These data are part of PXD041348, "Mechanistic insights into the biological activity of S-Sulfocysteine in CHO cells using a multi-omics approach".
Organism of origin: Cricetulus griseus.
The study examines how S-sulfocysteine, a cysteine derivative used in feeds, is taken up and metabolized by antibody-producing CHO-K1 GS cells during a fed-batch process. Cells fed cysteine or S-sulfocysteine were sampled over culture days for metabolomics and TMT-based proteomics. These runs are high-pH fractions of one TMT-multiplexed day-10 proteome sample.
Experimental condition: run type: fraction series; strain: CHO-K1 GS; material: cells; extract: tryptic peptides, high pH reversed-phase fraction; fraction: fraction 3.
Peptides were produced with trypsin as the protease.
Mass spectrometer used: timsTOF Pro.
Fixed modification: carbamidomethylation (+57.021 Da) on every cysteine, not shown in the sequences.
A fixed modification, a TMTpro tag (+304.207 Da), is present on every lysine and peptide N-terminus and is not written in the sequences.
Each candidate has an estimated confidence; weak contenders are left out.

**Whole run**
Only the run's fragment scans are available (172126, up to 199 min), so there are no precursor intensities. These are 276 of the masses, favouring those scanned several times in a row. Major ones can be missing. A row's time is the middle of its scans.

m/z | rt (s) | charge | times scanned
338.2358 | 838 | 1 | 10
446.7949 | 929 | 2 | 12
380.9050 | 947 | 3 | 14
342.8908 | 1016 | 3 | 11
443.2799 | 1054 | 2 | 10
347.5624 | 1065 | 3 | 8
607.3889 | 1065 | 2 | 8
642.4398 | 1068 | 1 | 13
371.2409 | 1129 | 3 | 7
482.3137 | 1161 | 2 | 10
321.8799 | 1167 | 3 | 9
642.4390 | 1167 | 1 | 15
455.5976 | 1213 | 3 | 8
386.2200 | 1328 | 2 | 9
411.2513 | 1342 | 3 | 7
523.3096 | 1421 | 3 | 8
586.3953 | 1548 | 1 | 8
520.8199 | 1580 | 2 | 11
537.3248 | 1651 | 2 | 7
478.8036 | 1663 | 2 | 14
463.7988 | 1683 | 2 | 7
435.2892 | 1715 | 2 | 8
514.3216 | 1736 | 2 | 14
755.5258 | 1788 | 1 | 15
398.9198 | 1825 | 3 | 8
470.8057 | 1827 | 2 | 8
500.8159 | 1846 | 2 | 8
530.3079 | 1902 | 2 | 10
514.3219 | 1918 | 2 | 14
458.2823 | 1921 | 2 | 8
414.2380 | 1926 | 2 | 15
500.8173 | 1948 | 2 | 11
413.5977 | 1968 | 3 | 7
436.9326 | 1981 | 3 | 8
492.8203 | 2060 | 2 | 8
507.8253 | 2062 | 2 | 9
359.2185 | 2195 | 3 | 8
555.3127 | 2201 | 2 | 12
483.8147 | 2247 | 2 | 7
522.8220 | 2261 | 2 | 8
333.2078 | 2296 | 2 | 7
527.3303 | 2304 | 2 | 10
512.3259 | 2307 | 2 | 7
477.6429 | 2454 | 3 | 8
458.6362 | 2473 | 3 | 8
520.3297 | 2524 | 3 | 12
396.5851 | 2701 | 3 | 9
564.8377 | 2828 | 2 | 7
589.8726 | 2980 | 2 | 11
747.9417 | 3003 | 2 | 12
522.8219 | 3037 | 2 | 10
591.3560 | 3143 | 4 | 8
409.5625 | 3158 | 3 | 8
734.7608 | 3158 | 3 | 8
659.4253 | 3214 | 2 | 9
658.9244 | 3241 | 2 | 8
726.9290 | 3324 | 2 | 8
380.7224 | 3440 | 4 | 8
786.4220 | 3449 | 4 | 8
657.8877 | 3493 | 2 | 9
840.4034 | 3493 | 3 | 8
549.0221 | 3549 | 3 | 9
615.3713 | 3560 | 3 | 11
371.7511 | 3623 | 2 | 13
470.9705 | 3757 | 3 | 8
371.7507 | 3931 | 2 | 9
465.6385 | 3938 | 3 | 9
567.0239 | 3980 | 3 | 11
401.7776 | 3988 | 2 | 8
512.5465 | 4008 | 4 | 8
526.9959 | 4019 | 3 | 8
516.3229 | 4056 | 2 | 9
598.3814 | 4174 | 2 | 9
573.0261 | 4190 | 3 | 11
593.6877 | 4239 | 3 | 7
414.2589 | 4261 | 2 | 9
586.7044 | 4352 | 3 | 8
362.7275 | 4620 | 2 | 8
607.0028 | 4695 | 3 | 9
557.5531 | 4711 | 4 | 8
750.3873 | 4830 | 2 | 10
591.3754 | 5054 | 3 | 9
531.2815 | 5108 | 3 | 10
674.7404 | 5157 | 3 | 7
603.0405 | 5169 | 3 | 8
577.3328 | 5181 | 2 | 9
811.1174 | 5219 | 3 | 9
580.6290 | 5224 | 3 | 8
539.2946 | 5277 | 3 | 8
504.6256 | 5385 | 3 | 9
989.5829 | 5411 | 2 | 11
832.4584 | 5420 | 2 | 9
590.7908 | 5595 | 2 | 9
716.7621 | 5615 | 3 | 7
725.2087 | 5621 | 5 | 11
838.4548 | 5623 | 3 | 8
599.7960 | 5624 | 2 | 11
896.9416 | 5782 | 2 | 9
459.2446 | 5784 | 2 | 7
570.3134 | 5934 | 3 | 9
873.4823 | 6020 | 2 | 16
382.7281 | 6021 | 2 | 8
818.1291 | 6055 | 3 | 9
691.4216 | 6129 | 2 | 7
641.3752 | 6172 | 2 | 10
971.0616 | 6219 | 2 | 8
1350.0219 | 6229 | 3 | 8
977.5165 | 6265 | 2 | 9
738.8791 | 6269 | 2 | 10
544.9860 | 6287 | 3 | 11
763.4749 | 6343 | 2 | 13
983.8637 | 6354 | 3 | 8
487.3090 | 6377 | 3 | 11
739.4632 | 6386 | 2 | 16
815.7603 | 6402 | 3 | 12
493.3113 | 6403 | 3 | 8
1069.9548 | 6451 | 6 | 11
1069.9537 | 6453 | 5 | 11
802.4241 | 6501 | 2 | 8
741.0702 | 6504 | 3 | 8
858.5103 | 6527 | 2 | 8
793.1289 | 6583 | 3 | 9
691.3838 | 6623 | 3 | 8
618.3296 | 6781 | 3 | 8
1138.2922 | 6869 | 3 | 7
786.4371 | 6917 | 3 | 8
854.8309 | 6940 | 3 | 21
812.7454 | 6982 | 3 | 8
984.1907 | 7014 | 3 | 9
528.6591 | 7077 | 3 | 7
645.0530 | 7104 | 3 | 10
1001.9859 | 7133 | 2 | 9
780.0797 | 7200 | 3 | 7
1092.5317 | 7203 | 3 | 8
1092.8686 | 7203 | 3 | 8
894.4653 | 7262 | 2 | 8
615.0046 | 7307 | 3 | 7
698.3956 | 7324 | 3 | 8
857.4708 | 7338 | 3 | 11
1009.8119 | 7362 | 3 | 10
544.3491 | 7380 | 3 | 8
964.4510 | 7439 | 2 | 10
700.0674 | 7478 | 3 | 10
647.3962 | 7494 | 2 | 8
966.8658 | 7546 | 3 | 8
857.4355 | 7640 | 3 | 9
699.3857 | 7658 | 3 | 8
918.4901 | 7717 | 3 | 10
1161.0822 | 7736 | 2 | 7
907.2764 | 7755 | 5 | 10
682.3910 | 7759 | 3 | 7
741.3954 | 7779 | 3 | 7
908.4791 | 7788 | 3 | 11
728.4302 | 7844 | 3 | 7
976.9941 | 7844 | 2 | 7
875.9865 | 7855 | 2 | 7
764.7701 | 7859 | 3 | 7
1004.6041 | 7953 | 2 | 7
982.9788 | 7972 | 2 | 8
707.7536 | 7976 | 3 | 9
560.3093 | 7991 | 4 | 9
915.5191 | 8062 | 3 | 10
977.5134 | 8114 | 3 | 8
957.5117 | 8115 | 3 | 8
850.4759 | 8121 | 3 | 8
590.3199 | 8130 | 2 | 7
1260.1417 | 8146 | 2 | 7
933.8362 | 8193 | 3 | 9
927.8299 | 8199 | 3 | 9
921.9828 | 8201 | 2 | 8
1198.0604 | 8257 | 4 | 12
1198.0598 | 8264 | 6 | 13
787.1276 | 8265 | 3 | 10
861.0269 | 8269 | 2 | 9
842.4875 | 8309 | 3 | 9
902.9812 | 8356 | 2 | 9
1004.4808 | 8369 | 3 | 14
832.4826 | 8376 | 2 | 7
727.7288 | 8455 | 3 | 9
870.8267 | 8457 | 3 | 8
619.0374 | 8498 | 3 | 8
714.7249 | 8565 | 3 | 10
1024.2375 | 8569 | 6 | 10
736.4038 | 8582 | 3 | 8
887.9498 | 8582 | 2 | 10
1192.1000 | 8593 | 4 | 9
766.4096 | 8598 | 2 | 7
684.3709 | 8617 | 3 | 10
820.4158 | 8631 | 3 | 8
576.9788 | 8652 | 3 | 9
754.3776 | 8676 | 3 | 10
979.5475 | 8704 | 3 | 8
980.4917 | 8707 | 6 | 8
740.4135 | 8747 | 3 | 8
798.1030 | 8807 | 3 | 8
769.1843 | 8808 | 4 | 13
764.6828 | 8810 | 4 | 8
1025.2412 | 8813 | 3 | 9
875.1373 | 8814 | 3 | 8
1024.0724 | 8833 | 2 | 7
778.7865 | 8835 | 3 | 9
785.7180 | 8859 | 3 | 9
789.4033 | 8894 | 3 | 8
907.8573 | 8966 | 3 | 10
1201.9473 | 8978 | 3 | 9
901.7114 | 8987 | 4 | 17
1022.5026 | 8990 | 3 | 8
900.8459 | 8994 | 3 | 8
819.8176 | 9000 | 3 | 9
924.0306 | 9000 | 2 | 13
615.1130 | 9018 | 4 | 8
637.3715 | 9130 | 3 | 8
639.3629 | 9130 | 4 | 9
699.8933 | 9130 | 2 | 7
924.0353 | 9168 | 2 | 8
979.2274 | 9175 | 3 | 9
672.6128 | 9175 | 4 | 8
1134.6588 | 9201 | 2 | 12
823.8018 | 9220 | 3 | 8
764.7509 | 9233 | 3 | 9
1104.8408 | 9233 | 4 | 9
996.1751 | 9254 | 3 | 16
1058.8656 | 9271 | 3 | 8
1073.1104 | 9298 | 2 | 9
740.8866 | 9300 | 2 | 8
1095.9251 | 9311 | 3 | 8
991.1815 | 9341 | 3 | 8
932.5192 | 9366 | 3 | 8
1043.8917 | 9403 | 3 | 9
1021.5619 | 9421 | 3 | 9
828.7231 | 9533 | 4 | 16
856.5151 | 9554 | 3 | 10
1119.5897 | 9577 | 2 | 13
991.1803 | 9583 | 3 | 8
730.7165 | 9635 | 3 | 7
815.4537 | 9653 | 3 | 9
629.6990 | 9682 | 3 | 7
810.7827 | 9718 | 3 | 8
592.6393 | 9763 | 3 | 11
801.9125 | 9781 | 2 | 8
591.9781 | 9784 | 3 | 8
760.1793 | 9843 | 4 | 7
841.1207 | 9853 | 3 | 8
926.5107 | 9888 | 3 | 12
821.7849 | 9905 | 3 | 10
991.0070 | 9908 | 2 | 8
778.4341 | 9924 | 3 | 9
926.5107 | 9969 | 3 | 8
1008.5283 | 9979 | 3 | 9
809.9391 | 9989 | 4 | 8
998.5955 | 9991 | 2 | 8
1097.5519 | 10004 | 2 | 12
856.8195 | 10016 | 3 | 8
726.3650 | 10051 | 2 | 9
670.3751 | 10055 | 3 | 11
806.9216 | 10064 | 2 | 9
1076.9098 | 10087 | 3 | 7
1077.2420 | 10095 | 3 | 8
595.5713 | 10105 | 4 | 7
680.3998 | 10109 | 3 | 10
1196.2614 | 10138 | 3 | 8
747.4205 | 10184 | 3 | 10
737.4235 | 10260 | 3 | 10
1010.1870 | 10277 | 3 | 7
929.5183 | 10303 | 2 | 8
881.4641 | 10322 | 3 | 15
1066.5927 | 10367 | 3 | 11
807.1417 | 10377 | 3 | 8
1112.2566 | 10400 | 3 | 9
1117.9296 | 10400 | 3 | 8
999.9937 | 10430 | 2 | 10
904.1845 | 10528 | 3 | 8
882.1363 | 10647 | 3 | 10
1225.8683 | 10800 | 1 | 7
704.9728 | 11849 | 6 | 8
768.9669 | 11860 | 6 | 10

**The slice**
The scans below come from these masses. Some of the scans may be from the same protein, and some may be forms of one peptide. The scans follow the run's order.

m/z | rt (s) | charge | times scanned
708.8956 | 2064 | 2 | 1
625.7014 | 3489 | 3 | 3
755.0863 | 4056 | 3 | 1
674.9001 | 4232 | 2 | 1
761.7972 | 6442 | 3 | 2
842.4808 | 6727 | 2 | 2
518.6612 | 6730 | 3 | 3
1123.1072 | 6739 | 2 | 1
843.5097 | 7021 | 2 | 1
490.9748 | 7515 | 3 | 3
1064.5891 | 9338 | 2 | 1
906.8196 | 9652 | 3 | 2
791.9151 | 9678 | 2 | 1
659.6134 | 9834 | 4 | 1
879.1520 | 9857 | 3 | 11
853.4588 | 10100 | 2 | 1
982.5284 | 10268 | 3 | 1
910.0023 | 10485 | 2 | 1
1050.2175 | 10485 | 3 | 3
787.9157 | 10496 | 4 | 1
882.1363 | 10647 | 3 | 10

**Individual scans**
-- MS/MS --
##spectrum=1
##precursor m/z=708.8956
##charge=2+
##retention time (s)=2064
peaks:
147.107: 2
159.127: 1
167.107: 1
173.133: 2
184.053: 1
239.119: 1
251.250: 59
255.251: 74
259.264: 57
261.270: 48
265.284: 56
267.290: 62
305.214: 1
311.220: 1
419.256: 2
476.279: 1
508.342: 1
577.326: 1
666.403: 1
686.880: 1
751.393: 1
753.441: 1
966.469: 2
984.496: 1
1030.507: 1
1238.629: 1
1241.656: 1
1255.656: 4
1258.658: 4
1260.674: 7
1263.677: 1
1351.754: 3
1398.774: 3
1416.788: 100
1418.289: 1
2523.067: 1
Proposed peptide: NGTSSGTGK - 90%
Assigned peaks: {"intact tag": 305.214, "b1": 419.256, "b2": 476.279, "y2": 508.342, "b3": 577.326, "y4": 666.403, "b5": 751.393, "y5": 753.441, "b8": 966.469, "precursor": 1416.788}

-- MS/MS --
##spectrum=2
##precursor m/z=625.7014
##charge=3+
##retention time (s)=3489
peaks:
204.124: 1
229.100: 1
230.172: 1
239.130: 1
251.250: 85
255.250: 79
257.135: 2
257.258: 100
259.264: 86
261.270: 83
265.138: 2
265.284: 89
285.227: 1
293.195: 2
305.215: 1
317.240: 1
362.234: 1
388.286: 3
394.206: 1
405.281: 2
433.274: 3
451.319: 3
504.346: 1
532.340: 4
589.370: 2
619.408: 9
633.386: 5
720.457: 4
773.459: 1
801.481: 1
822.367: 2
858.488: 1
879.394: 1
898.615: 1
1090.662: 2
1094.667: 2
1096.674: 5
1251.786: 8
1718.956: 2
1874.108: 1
Proposed peptide: NQCDGIKK - 90%
Assigned peaks: {"intact tag": 305.215, "y1": 451.319, "b4": 822.367, "b5": 879.394}
Probably mixed in: GAVTPAK, 2+, precursor 626.40. Ions: b2 433.274, b3 532.340, y3 619.408, b4 633.386, y4 720.457, b6 801.481

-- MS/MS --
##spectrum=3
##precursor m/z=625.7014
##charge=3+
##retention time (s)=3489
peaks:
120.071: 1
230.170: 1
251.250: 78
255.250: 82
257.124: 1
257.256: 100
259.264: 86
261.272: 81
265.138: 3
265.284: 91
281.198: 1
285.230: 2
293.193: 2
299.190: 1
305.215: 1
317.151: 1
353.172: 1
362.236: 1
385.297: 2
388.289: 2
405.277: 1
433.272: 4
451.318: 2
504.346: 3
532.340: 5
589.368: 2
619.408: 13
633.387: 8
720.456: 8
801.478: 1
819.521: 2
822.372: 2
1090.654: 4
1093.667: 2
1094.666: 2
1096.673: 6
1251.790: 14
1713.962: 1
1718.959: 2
Proposed peptide: NQCDGIKK - 85%
Assigned peaks: {"intact tag": 305.215, "y1": 451.318, "b4": 822.372}
Probably mixed in: GAVTPAK, 2+, precursor 626.40. Ions: b2 433.272, b3 532.340, y3 619.408, b4 633.387, y4 720.456, b6 801.478, y5 819.521

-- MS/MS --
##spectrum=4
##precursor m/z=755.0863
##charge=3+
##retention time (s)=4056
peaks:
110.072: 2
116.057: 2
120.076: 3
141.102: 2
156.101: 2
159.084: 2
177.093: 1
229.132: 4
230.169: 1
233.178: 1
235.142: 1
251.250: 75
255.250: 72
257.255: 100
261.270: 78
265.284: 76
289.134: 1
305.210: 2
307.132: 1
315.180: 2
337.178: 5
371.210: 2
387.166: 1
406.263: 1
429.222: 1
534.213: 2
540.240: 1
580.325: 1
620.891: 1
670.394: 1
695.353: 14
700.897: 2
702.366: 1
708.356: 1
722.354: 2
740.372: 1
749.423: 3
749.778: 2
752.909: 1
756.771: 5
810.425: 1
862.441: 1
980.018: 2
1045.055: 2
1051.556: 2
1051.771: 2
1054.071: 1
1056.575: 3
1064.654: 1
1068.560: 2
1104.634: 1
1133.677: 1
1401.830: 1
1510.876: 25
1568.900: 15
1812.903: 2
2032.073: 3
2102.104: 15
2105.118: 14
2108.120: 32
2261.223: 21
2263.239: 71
Proposed peptide: TSSDPACVEKEK - 90%
Assigned peaks: {"b1": 406.263, "b3": 580.325, "y5²⁺": 620.891, "b4": 695.353, "y6²⁺": 700.897, "precursor-NH3³⁺": 749.423, "y8": 1568.900, "b11": 1812.903, "precursor": 2263.239}

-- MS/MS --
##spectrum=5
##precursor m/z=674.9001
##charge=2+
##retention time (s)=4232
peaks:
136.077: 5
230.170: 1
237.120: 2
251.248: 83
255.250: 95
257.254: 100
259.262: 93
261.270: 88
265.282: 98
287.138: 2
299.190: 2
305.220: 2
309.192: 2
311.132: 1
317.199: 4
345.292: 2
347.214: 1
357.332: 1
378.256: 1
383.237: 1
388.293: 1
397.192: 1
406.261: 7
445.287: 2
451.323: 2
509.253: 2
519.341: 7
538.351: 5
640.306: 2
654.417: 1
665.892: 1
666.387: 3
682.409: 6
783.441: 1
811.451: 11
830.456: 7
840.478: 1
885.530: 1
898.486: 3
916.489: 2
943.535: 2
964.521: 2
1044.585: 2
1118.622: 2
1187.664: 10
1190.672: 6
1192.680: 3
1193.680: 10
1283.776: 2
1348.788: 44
Proposed peptide: no peptide assigned

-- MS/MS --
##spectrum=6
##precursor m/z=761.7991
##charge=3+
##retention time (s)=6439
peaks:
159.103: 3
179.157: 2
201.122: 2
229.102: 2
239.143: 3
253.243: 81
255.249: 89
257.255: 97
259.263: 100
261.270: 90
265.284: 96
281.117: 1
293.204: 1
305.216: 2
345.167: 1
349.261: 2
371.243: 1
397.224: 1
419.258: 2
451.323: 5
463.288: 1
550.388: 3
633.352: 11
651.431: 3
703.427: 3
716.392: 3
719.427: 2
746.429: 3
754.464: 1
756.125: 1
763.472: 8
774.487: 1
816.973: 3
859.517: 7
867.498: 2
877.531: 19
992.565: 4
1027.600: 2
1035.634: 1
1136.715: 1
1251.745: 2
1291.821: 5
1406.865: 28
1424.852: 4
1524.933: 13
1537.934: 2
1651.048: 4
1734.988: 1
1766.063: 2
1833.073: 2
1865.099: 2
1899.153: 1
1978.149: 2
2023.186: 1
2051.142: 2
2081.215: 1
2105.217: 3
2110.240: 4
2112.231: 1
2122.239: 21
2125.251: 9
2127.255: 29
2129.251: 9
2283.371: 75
Proposed peptide: NVDILKDPETVK - 90%
Assigned peaks: {"intact tag": 305.216, "b1": 419.258, "y1": 451.323, "y2": 550.388, "b3": 633.352, "y3": 651.431, "b4": 746.429, "precursor-NH3³⁺": 756.125, "b9²⁺": 816.973, "b5": 859.517, "b10²⁺": 867.498, "y5": 877.531, "y6": 992.565, "b6": 1291.821, "b7": 1406.865, "y7": 1424.852, "y8": 1537.934, "y9": 1651.048, "y10": 1766.063, "b11": 1833.073, "y11": 1865.099, "precursor": 2283.371}

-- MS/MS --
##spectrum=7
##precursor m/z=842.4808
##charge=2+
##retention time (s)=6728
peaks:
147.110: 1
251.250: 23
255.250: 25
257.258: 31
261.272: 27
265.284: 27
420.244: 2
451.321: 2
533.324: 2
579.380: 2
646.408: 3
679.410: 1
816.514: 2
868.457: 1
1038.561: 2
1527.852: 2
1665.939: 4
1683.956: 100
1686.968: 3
Proposed peptide: DLLGLCEQK - 90%
Assigned peaks: {"b1": 420.244, "y1": 451.321, "b2": 533.324, "y2": 579.380, "b3": 646.408, "b5": 816.514, "y4": 868.457, "y6": 1038.561, "precursor": 1683.956}

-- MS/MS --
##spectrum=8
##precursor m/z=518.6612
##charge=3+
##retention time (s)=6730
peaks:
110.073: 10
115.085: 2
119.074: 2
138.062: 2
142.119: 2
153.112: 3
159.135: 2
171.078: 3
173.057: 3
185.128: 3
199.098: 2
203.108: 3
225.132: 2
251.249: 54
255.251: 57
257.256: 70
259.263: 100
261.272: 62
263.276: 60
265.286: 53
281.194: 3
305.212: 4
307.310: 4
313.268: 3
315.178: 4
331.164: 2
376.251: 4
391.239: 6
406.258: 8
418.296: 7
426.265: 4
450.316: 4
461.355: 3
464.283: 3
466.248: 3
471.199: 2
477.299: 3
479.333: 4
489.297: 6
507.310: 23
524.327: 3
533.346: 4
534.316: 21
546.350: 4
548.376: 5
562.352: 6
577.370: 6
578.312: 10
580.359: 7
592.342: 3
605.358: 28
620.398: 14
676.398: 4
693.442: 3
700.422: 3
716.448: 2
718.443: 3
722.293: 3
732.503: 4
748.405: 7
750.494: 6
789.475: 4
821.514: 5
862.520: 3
Proposed peptide: TTLLELQK - 90%
Assigned peaks: {"intact tag": 305.212, "b1": 406.258, "b2-H2O": 489.297, "b2": 507.310, "y2-NH3": 562.352, "b3": 620.398, "y4": 821.514, "b5": 862.520}

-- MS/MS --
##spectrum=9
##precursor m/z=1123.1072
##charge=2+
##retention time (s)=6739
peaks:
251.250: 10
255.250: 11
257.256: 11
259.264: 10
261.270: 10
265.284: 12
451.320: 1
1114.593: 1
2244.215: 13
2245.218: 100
Proposed peptide: TSESLCQNNMVILK - 60%
Assigned peaks: {"y1": 451.320, "precursor-NH3²⁺": 1114.593, "precursor": 2245.218}

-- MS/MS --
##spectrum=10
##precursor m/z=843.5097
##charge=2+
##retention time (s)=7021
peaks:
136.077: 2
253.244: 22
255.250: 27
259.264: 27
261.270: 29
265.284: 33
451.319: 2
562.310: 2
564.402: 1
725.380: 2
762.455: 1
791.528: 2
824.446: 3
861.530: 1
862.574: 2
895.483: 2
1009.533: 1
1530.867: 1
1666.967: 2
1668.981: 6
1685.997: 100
Proposed peptide: QEYVANLLK - 90%
Assigned peaks: {"immonium Y": 136.077, "y1": 451.319, "b2": 562.310, "y2": 564.402, "b3": 725.380, "y4": 791.528, "b4": 824.446, "y5": 862.574, "b5": 895.483, "b6": 1009.533, "precursor": 1685.997}

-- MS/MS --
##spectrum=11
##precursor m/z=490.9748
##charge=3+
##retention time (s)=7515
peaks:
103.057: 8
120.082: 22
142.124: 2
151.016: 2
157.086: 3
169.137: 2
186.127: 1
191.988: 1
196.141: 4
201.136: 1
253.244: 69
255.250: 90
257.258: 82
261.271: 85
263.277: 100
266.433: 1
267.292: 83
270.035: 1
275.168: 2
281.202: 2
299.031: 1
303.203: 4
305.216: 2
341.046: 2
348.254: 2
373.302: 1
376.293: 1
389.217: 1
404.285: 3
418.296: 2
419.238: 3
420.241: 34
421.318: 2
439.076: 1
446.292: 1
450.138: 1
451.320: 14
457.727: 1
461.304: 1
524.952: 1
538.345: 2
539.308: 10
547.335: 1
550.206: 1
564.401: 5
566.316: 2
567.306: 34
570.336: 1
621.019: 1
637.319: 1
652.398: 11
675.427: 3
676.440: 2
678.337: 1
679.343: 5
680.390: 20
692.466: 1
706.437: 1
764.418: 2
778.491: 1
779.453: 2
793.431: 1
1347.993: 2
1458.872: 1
Proposed peptide: DFLVQIK - 98%
Assigned peaks: {"immonium F": 120.082, "b1": 420.241, "y1": 451.320, "a2": 539.308, "y2": 564.401, "b2": 567.306, "a3": 652.398, "y3-NH3": 675.427, "b3": 680.390, "y3": 692.466, "b4": 779.453}

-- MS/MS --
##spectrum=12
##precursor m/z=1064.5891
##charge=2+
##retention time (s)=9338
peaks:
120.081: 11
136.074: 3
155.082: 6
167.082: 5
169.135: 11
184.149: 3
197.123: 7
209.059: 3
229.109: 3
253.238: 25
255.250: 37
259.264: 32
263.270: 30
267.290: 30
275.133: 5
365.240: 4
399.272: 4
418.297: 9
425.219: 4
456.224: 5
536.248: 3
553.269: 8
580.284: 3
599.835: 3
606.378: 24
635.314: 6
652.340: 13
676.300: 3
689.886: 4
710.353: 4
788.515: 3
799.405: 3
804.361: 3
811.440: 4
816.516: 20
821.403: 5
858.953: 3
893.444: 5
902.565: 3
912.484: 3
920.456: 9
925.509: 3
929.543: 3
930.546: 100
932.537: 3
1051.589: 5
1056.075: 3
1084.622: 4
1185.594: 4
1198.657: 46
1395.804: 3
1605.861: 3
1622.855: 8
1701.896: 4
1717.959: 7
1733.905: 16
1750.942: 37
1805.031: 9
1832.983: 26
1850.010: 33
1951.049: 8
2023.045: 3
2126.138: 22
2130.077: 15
Proposed peptide: ISTPLNPGNPVNNQVFI - 99%
Assigned peaks: {"immonium F": 120.081, "int PG": 155.082, "b1": 418.297, "int PVNNQ": 553.269, "b3": 606.378, "int PVNNQV": 652.340, "a5": 788.515, "b5": 816.516, "a6": 902.565, "b6": 930.546, "precursor-NH3²⁺": 1056.075, "b8": 1084.622, "b9": 1198.657, "b13-NH3": 1605.861, "b13": 1622.855, "b14-NH3": 1733.905, "b14": 1750.942, "b15-NH3": 1832.983, "b15": 1850.010}

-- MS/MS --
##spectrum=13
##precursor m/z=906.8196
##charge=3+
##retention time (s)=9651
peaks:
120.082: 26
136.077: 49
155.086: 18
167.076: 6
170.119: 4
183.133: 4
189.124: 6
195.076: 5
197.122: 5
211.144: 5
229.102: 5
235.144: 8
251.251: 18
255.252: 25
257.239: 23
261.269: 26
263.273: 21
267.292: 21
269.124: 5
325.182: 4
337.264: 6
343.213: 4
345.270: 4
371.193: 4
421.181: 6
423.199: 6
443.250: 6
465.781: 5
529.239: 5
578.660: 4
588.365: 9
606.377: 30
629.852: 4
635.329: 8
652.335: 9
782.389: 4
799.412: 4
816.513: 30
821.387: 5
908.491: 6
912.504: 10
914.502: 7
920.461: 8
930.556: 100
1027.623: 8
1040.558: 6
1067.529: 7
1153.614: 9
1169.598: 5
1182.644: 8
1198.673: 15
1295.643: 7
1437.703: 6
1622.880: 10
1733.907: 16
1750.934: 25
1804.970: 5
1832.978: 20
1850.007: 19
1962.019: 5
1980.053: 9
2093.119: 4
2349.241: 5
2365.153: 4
Relative to scan 12, the neutral mass is about 590.27 Da heavier. The peaks in common include that scan's b3, b5, b6, b9, b13, b14 and b15.
Proposed peptide: ISTPLNPGNPVNNQVFIQEYVA - 90%
Assigned peaks: {"immonium F": 120.082, "immonium Y": 136.077, "y2": 189.124, "int PL": 211.144, "int NPG": 269.124, "int IQE": 371.193, "b3-H2O": 588.365, "b3": 606.377, "b5": 816.513, "b6": 930.556, "b9": 1198.673, "b13": 1622.880, "b14-NH3": 1733.907, "b14": 1750.934, "b15-NH3": 1832.978, "b15": 1850.007, "b16-NH3": 1980.053, "b17-NH3": 2093.119, "b19-H2O": 2349.241}

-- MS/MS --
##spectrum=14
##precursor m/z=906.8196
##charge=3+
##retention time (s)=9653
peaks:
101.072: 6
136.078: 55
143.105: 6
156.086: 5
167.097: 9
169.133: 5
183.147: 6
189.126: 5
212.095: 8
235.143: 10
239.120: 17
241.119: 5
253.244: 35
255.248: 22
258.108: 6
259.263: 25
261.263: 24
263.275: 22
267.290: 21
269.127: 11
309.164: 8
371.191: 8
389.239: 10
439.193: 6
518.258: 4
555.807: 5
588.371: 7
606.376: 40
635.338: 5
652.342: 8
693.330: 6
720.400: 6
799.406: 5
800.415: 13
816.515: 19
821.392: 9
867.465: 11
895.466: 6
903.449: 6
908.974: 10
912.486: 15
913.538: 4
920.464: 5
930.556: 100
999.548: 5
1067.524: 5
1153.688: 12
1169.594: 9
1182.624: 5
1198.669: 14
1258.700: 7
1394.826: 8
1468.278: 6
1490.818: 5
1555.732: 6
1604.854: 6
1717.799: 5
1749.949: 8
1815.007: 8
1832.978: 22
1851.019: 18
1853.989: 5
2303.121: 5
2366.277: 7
The same precursor as scan 13 and at about the same time. Recurring here: scan 13's b3, b5, b6, b9 and y2.
Proposed peptide: ISTPLNPGNPVNNQVFIQEYVA - 60%
Assigned peaks: {"immonium Q": 101.072, "immonium Y": 136.078, "y2": 189.126, "int IQE": 371.191, "int FIQE": 518.258, "b3-H2O": 588.371, "b3": 606.376, "int PVNNQV": 652.342, "b5": 816.515, "b6-NH3": 913.538, "b6": 930.556, "b9": 1198.669, "b12-H2O": 1490.818, "b13-H2O": 1604.854, "b15-NH3": 1832.978}

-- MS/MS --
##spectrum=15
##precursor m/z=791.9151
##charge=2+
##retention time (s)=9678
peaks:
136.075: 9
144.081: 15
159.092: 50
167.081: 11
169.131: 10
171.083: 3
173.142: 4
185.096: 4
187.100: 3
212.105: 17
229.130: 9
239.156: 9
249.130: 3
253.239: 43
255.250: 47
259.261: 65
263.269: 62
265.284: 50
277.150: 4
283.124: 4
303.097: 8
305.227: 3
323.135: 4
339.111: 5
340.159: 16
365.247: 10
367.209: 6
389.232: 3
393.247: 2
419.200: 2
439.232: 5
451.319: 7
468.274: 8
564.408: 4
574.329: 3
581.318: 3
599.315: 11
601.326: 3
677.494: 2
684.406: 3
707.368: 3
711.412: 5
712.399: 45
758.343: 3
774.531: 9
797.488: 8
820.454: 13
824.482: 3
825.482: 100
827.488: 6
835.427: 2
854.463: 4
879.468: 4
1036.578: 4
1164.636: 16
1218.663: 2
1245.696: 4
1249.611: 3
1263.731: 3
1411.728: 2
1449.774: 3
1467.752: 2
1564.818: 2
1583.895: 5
Proposed peptide: YMLLPNQVWD - 99%
Assigned peaks: {"immonium Y": 136.075, "immonium W": 159.092, "int PNQ": 340.159, "b1": 468.274, "b2": 599.315, "a3": 684.406, "b3": 712.399, "y6": 758.343, "a4": 797.488, "b4": 825.482, "b6": 1036.578, "b7": 1164.636, "b8-H2O": 1245.696, "b9": 1449.774}

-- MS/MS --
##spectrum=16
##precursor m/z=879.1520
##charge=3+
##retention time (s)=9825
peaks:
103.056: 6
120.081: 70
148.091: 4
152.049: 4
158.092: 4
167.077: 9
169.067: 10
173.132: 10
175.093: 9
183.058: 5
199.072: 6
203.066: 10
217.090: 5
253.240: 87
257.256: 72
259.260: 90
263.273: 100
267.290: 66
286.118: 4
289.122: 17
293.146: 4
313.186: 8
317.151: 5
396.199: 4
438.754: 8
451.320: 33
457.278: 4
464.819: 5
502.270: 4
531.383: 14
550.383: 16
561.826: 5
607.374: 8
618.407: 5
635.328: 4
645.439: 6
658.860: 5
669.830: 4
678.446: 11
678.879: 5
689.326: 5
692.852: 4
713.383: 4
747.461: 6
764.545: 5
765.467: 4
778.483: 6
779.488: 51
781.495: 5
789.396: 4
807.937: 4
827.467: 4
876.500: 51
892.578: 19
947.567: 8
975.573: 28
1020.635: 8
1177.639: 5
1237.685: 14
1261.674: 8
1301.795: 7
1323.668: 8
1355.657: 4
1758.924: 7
Proposed peptide: LLSEEVFDFSSGQITQVK - 99%
Assigned peaks: {"immonium F": 120.081, "y1": 451.320, "b2": 531.383, "y2": 550.383, "b3": 618.407, "y3": 678.446, "b4": 747.461, "y4": 779.488, "b5": 876.500, "y5": 892.578, "a6": 947.567, "b6": 975.573, "y6": 1020.635, "b8": 1237.685}

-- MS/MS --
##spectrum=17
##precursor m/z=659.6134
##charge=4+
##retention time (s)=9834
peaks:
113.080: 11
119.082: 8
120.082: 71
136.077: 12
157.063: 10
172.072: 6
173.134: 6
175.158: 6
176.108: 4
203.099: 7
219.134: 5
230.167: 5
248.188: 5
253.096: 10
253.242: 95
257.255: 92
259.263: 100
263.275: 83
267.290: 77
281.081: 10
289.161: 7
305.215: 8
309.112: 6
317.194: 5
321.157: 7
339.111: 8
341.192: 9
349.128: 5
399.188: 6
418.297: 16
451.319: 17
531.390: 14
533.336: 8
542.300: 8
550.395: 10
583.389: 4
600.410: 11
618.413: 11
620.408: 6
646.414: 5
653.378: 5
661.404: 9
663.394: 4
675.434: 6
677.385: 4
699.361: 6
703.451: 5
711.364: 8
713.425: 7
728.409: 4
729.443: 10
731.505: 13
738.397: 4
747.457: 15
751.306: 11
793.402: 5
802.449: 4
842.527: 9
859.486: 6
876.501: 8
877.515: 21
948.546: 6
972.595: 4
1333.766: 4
Same neutral mass as scan 16, in a different charge state and at about the same time. Shared peaks include that scan's b2, b3, b4, b5, y1 and y2.
Proposed peptide: LLSEEVFDFSSGQITQVK - 90%
Assigned peaks: {"immonium F": 120.082, "intact tag": 305.215, "b1": 418.297, "y1": 451.319, "b2": 531.390, "y2": 550.395, "b3-H2O": 600.410, "b3": 618.413, "b4-H2O": 729.443, "b4": 747.457, "b5": 876.501}

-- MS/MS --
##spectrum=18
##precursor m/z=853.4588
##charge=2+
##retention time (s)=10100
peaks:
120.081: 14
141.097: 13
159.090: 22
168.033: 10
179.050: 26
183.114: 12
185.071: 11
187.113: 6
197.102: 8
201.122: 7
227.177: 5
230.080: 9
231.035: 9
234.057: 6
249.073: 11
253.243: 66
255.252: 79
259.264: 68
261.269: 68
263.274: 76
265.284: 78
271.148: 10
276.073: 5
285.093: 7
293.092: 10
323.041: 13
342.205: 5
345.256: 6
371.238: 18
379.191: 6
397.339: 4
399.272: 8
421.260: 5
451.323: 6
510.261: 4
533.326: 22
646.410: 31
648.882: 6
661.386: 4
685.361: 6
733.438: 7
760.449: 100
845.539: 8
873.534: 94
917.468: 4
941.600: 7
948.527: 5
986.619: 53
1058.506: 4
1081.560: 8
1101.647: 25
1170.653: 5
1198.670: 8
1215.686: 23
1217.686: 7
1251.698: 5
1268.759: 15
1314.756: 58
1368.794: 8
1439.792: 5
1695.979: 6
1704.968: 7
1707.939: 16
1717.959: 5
Proposed peptide: LDINLLDNVVNC - 99%
Assigned peaks: {"y1": 179.050, "y2": 293.092, "int LLD": 342.205, "b2": 533.326, "b3": 646.410, "b4": 760.449, "a5": 845.539, "b5": 873.534, "b6": 986.619, "b7": 1101.647, "b8-NH3": 1198.670, "b8": 1215.686, "b9": 1314.756}

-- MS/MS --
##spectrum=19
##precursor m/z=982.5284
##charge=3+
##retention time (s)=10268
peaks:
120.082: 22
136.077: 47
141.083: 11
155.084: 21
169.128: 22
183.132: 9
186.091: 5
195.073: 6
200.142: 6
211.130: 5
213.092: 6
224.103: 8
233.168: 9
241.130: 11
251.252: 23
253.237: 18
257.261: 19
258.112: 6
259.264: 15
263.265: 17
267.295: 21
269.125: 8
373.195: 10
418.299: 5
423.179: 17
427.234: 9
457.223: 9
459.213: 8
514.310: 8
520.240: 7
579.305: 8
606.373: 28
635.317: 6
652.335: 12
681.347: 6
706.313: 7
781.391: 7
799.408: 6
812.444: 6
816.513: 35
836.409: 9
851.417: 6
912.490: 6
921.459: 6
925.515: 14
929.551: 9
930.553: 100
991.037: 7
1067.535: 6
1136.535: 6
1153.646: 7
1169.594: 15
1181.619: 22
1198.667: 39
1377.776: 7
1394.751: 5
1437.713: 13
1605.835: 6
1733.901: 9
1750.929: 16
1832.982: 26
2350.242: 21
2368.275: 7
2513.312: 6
Relative to scan 13, this peptide measures about 227.13 Da heavier. The peaks in common include scan 13's b3, b5, b6, b9 and b14.
Proposed peptide: ISTPLNPGNPVNNQVFIQEYVANL - 90%
Assigned peaks: {"immonium F": 120.082, "immonium Y": 136.077, "int NPG": 269.125, "b1": 418.299, "int QEYV": 520.240, "y5": 579.305, "b3": 606.373, "int PVNNQV": 652.335, "b5": 816.513, "y7": 836.409, "b6": 930.553, "b9": 1198.667, "b11-NH3": 1377.776, "y12": 1437.713, "b13-NH3": 1605.835, "b14-NH3": 1733.901, "b14": 1750.929, "b15-NH3": 1832.982, "b19-NH3": 2350.242}

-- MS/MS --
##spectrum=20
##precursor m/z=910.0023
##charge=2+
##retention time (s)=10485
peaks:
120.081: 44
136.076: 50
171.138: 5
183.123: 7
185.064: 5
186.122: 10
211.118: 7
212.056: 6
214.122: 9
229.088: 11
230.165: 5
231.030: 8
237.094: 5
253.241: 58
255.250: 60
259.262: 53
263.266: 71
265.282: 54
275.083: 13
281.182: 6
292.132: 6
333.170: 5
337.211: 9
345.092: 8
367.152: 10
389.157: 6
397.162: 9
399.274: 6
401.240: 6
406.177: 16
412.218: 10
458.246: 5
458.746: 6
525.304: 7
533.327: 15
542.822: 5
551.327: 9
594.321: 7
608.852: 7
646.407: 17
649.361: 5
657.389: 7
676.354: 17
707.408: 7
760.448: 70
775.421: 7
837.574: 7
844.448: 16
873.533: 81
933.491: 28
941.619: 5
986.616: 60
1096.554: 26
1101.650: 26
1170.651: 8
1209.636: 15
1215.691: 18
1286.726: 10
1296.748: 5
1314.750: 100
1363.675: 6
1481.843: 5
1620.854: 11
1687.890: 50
Relative to scan 18, the neutral mass is about 113.09 Da heavier. Recurring here: that scan's b2, b3, b4, b5, b6, b7, b8 and b9. Moved by the same mass: that scan's y1 to 292.132 (y2 here), y2 to 406.177 (y3 here).
Proposed peptide: LDINLLDNVVNCL - 99%
Assigned peaks: {"y2": 292.132, "y3": 406.177, "b2": 533.327, "b3": 646.407, "b4": 760.448, "b5": 873.533, "b6": 986.616, "b7": 1101.650, "b8": 1215.691, "b9-H2O": 1296.748, "b9": 1314.750, "b12": 1687.890}

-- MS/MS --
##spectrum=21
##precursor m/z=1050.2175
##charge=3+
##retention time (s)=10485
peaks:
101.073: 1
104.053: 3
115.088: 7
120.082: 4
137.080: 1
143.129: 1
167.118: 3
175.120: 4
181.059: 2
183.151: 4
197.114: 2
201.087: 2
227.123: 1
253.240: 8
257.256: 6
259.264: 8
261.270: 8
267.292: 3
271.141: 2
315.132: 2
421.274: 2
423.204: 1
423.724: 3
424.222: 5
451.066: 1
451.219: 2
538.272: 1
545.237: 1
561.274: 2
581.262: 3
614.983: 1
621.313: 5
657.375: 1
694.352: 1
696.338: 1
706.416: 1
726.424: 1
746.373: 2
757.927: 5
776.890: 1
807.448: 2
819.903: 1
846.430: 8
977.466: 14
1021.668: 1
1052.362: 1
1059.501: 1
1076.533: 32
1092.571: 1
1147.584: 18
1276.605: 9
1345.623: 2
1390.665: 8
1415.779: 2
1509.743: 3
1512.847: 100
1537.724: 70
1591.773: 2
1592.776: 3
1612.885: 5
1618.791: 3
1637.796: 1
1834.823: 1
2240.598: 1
Proposed peptide: SNDPQMVAENFVPPLLDAVLIDYQR - 99%
Assigned peaks: {"immonium M": 104.053, "immonium F": 120.082, "y1": 175.120, "int AE": 201.087, "int AEN": 315.132, "y9-NH3²⁺": 538.272, "y4": 581.262, "b3": 621.313, "y5": 694.352, "y6": 807.448, "b5": 846.430, "b6": 977.466, "b7-NH3": 1059.501, "b7": 1076.533, "y9": 1092.571, "b8": 1147.584, "b9": 1276.605, "b10": 1390.665, "y12": 1415.779, "y13": 1512.847, "b11": 1537.724, "b12-H2O": 1618.791}

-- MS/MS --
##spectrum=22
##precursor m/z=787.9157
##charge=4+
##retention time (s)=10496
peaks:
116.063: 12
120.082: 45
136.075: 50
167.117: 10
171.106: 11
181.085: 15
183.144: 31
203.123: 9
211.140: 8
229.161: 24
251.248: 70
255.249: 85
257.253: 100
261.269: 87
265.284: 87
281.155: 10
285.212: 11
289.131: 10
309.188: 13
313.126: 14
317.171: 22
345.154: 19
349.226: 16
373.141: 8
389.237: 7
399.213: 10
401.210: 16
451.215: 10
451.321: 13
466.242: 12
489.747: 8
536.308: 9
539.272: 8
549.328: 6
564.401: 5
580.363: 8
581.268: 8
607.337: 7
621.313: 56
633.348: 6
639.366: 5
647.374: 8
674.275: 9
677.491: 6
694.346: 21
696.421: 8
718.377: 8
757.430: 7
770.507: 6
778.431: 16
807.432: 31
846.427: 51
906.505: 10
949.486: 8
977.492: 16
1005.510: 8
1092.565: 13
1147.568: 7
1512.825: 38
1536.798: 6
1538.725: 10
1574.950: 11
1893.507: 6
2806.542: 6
Same neutral mass as scan 21, at another charge and at about the same time. The peaks in common include scan 21's b3, b5, b8, y4, y5, y6, y9 and y13.
Proposed peptide: SNDPQMVAENFVPPLLDAVLIDYQR - 90%
Assigned peaks: {"immonium F": 120.082, "immonium Y": 136.075, "y3": 466.242, "int PPLLD": 536.308, "y4": 581.268, "b3": 621.313, "y5": 694.346, "b4": 718.377, "y6": 807.432, "b5": 846.427, "y7": 906.505, "y9": 1092.565, "b8": 1147.568, "y13": 1512.825}

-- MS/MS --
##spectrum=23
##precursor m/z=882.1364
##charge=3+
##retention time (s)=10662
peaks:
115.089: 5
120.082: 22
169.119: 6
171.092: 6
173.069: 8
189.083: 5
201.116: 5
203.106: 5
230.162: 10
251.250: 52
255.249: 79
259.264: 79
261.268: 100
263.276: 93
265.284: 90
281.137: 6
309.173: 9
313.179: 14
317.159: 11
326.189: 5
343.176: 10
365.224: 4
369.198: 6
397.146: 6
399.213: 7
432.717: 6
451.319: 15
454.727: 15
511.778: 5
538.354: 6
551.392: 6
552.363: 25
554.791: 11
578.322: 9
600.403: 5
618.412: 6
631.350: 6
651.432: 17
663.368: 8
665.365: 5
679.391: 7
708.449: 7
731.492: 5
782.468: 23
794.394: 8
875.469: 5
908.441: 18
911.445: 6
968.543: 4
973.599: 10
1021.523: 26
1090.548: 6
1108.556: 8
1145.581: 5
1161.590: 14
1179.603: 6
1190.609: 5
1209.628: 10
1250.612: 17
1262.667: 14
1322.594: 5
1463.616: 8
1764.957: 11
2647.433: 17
Proposed peptide: CLSENISAAIQANGEMVTK - 99%
Assigned peaks: {"y1": 451.319, "y2": 552.363, "b2": 578.322, "y3": 651.432, "b3": 665.365, "y4": 782.468, "b4": 794.394, "b5": 908.441, "y6": 968.543, "b6": 1021.523, "b7-H2O": 1090.548, "b7": 1108.556, "b8-H2O": 1161.590, "b8": 1179.603, "b9": 1250.612}

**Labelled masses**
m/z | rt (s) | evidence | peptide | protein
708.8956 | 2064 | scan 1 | NGTSSGTGK | a variant or close relative of Exportin-1 (A0A061II77)
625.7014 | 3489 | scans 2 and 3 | NQCDGIKK | Exportin-1 (A0A061II77)
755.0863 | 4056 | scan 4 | TSSDPACVEKEK | Exportin-1 (A0A061II77)
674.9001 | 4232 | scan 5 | not assigned | -
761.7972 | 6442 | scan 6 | NVDILKDPETVK | Exportin-1 (A0A061II77)
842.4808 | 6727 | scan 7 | DLLGLCEQK | Exportin-1 (A0A061II77)
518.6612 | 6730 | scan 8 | TTLLELQK | Exportin-1 (A0A061II77)
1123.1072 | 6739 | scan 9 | TSESLCQNNMVILK (uncertain) | Exportin-1 (A0A061II77), if the peptide is right
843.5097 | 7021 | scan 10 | QEYVANLLK | Exportin-1 (A0A061II77)
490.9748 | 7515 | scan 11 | DFLVQIK | Exportin-1 (A0A061II77)
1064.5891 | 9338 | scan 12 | ISTPLNPGNPVNNQVFI | Exportin-1 (A0A061II77)
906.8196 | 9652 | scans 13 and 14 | ISTPLNPGNPVNNQVFIQEYVA | Exportin-1 (A0A061II77)
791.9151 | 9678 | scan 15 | YMLLPNQVWD | Exportin-1 (A0A061II77)
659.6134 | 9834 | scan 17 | LLSEEVFDFSSGQITQVK | Exportin-1 (A0A061II77)
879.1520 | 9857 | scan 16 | LLSEEVFDFSSGQITQVK | Exportin-1 (A0A061II77)
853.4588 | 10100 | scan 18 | LDINLLDNVVNC | Exportin-1 (A0A061II77)
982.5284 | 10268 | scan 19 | ISTPLNPGNPVNNQVFIQEYVANL | Exportin-1 (A0A061II77)
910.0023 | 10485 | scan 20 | LDINLLDNVVNCL | Exportin-1 (A0A061II77)
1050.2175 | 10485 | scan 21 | SNDPQMVAENFVPPLLDAVLIDYQR | Exportin-1 (A0A061II77)
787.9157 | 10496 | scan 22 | SNDPQMVAENFVPPLLDAVLIDYQR | Exportin-1 (A0A061II77)
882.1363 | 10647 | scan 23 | CLSENISAAIQANGEMVTK | Exportin-1 (A0A061II77)

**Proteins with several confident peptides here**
- Scans 1, 2, 3, 4, 6, 7, 8, 10, 11, 12, 13, 15, 16, 17, 18, 19, 20, 21, 22 and 23: 17 peptides of Exportin-1 (H671_1g3232, A0A061II77) or of its close relatives. Scans 9 and 14 may belong here too.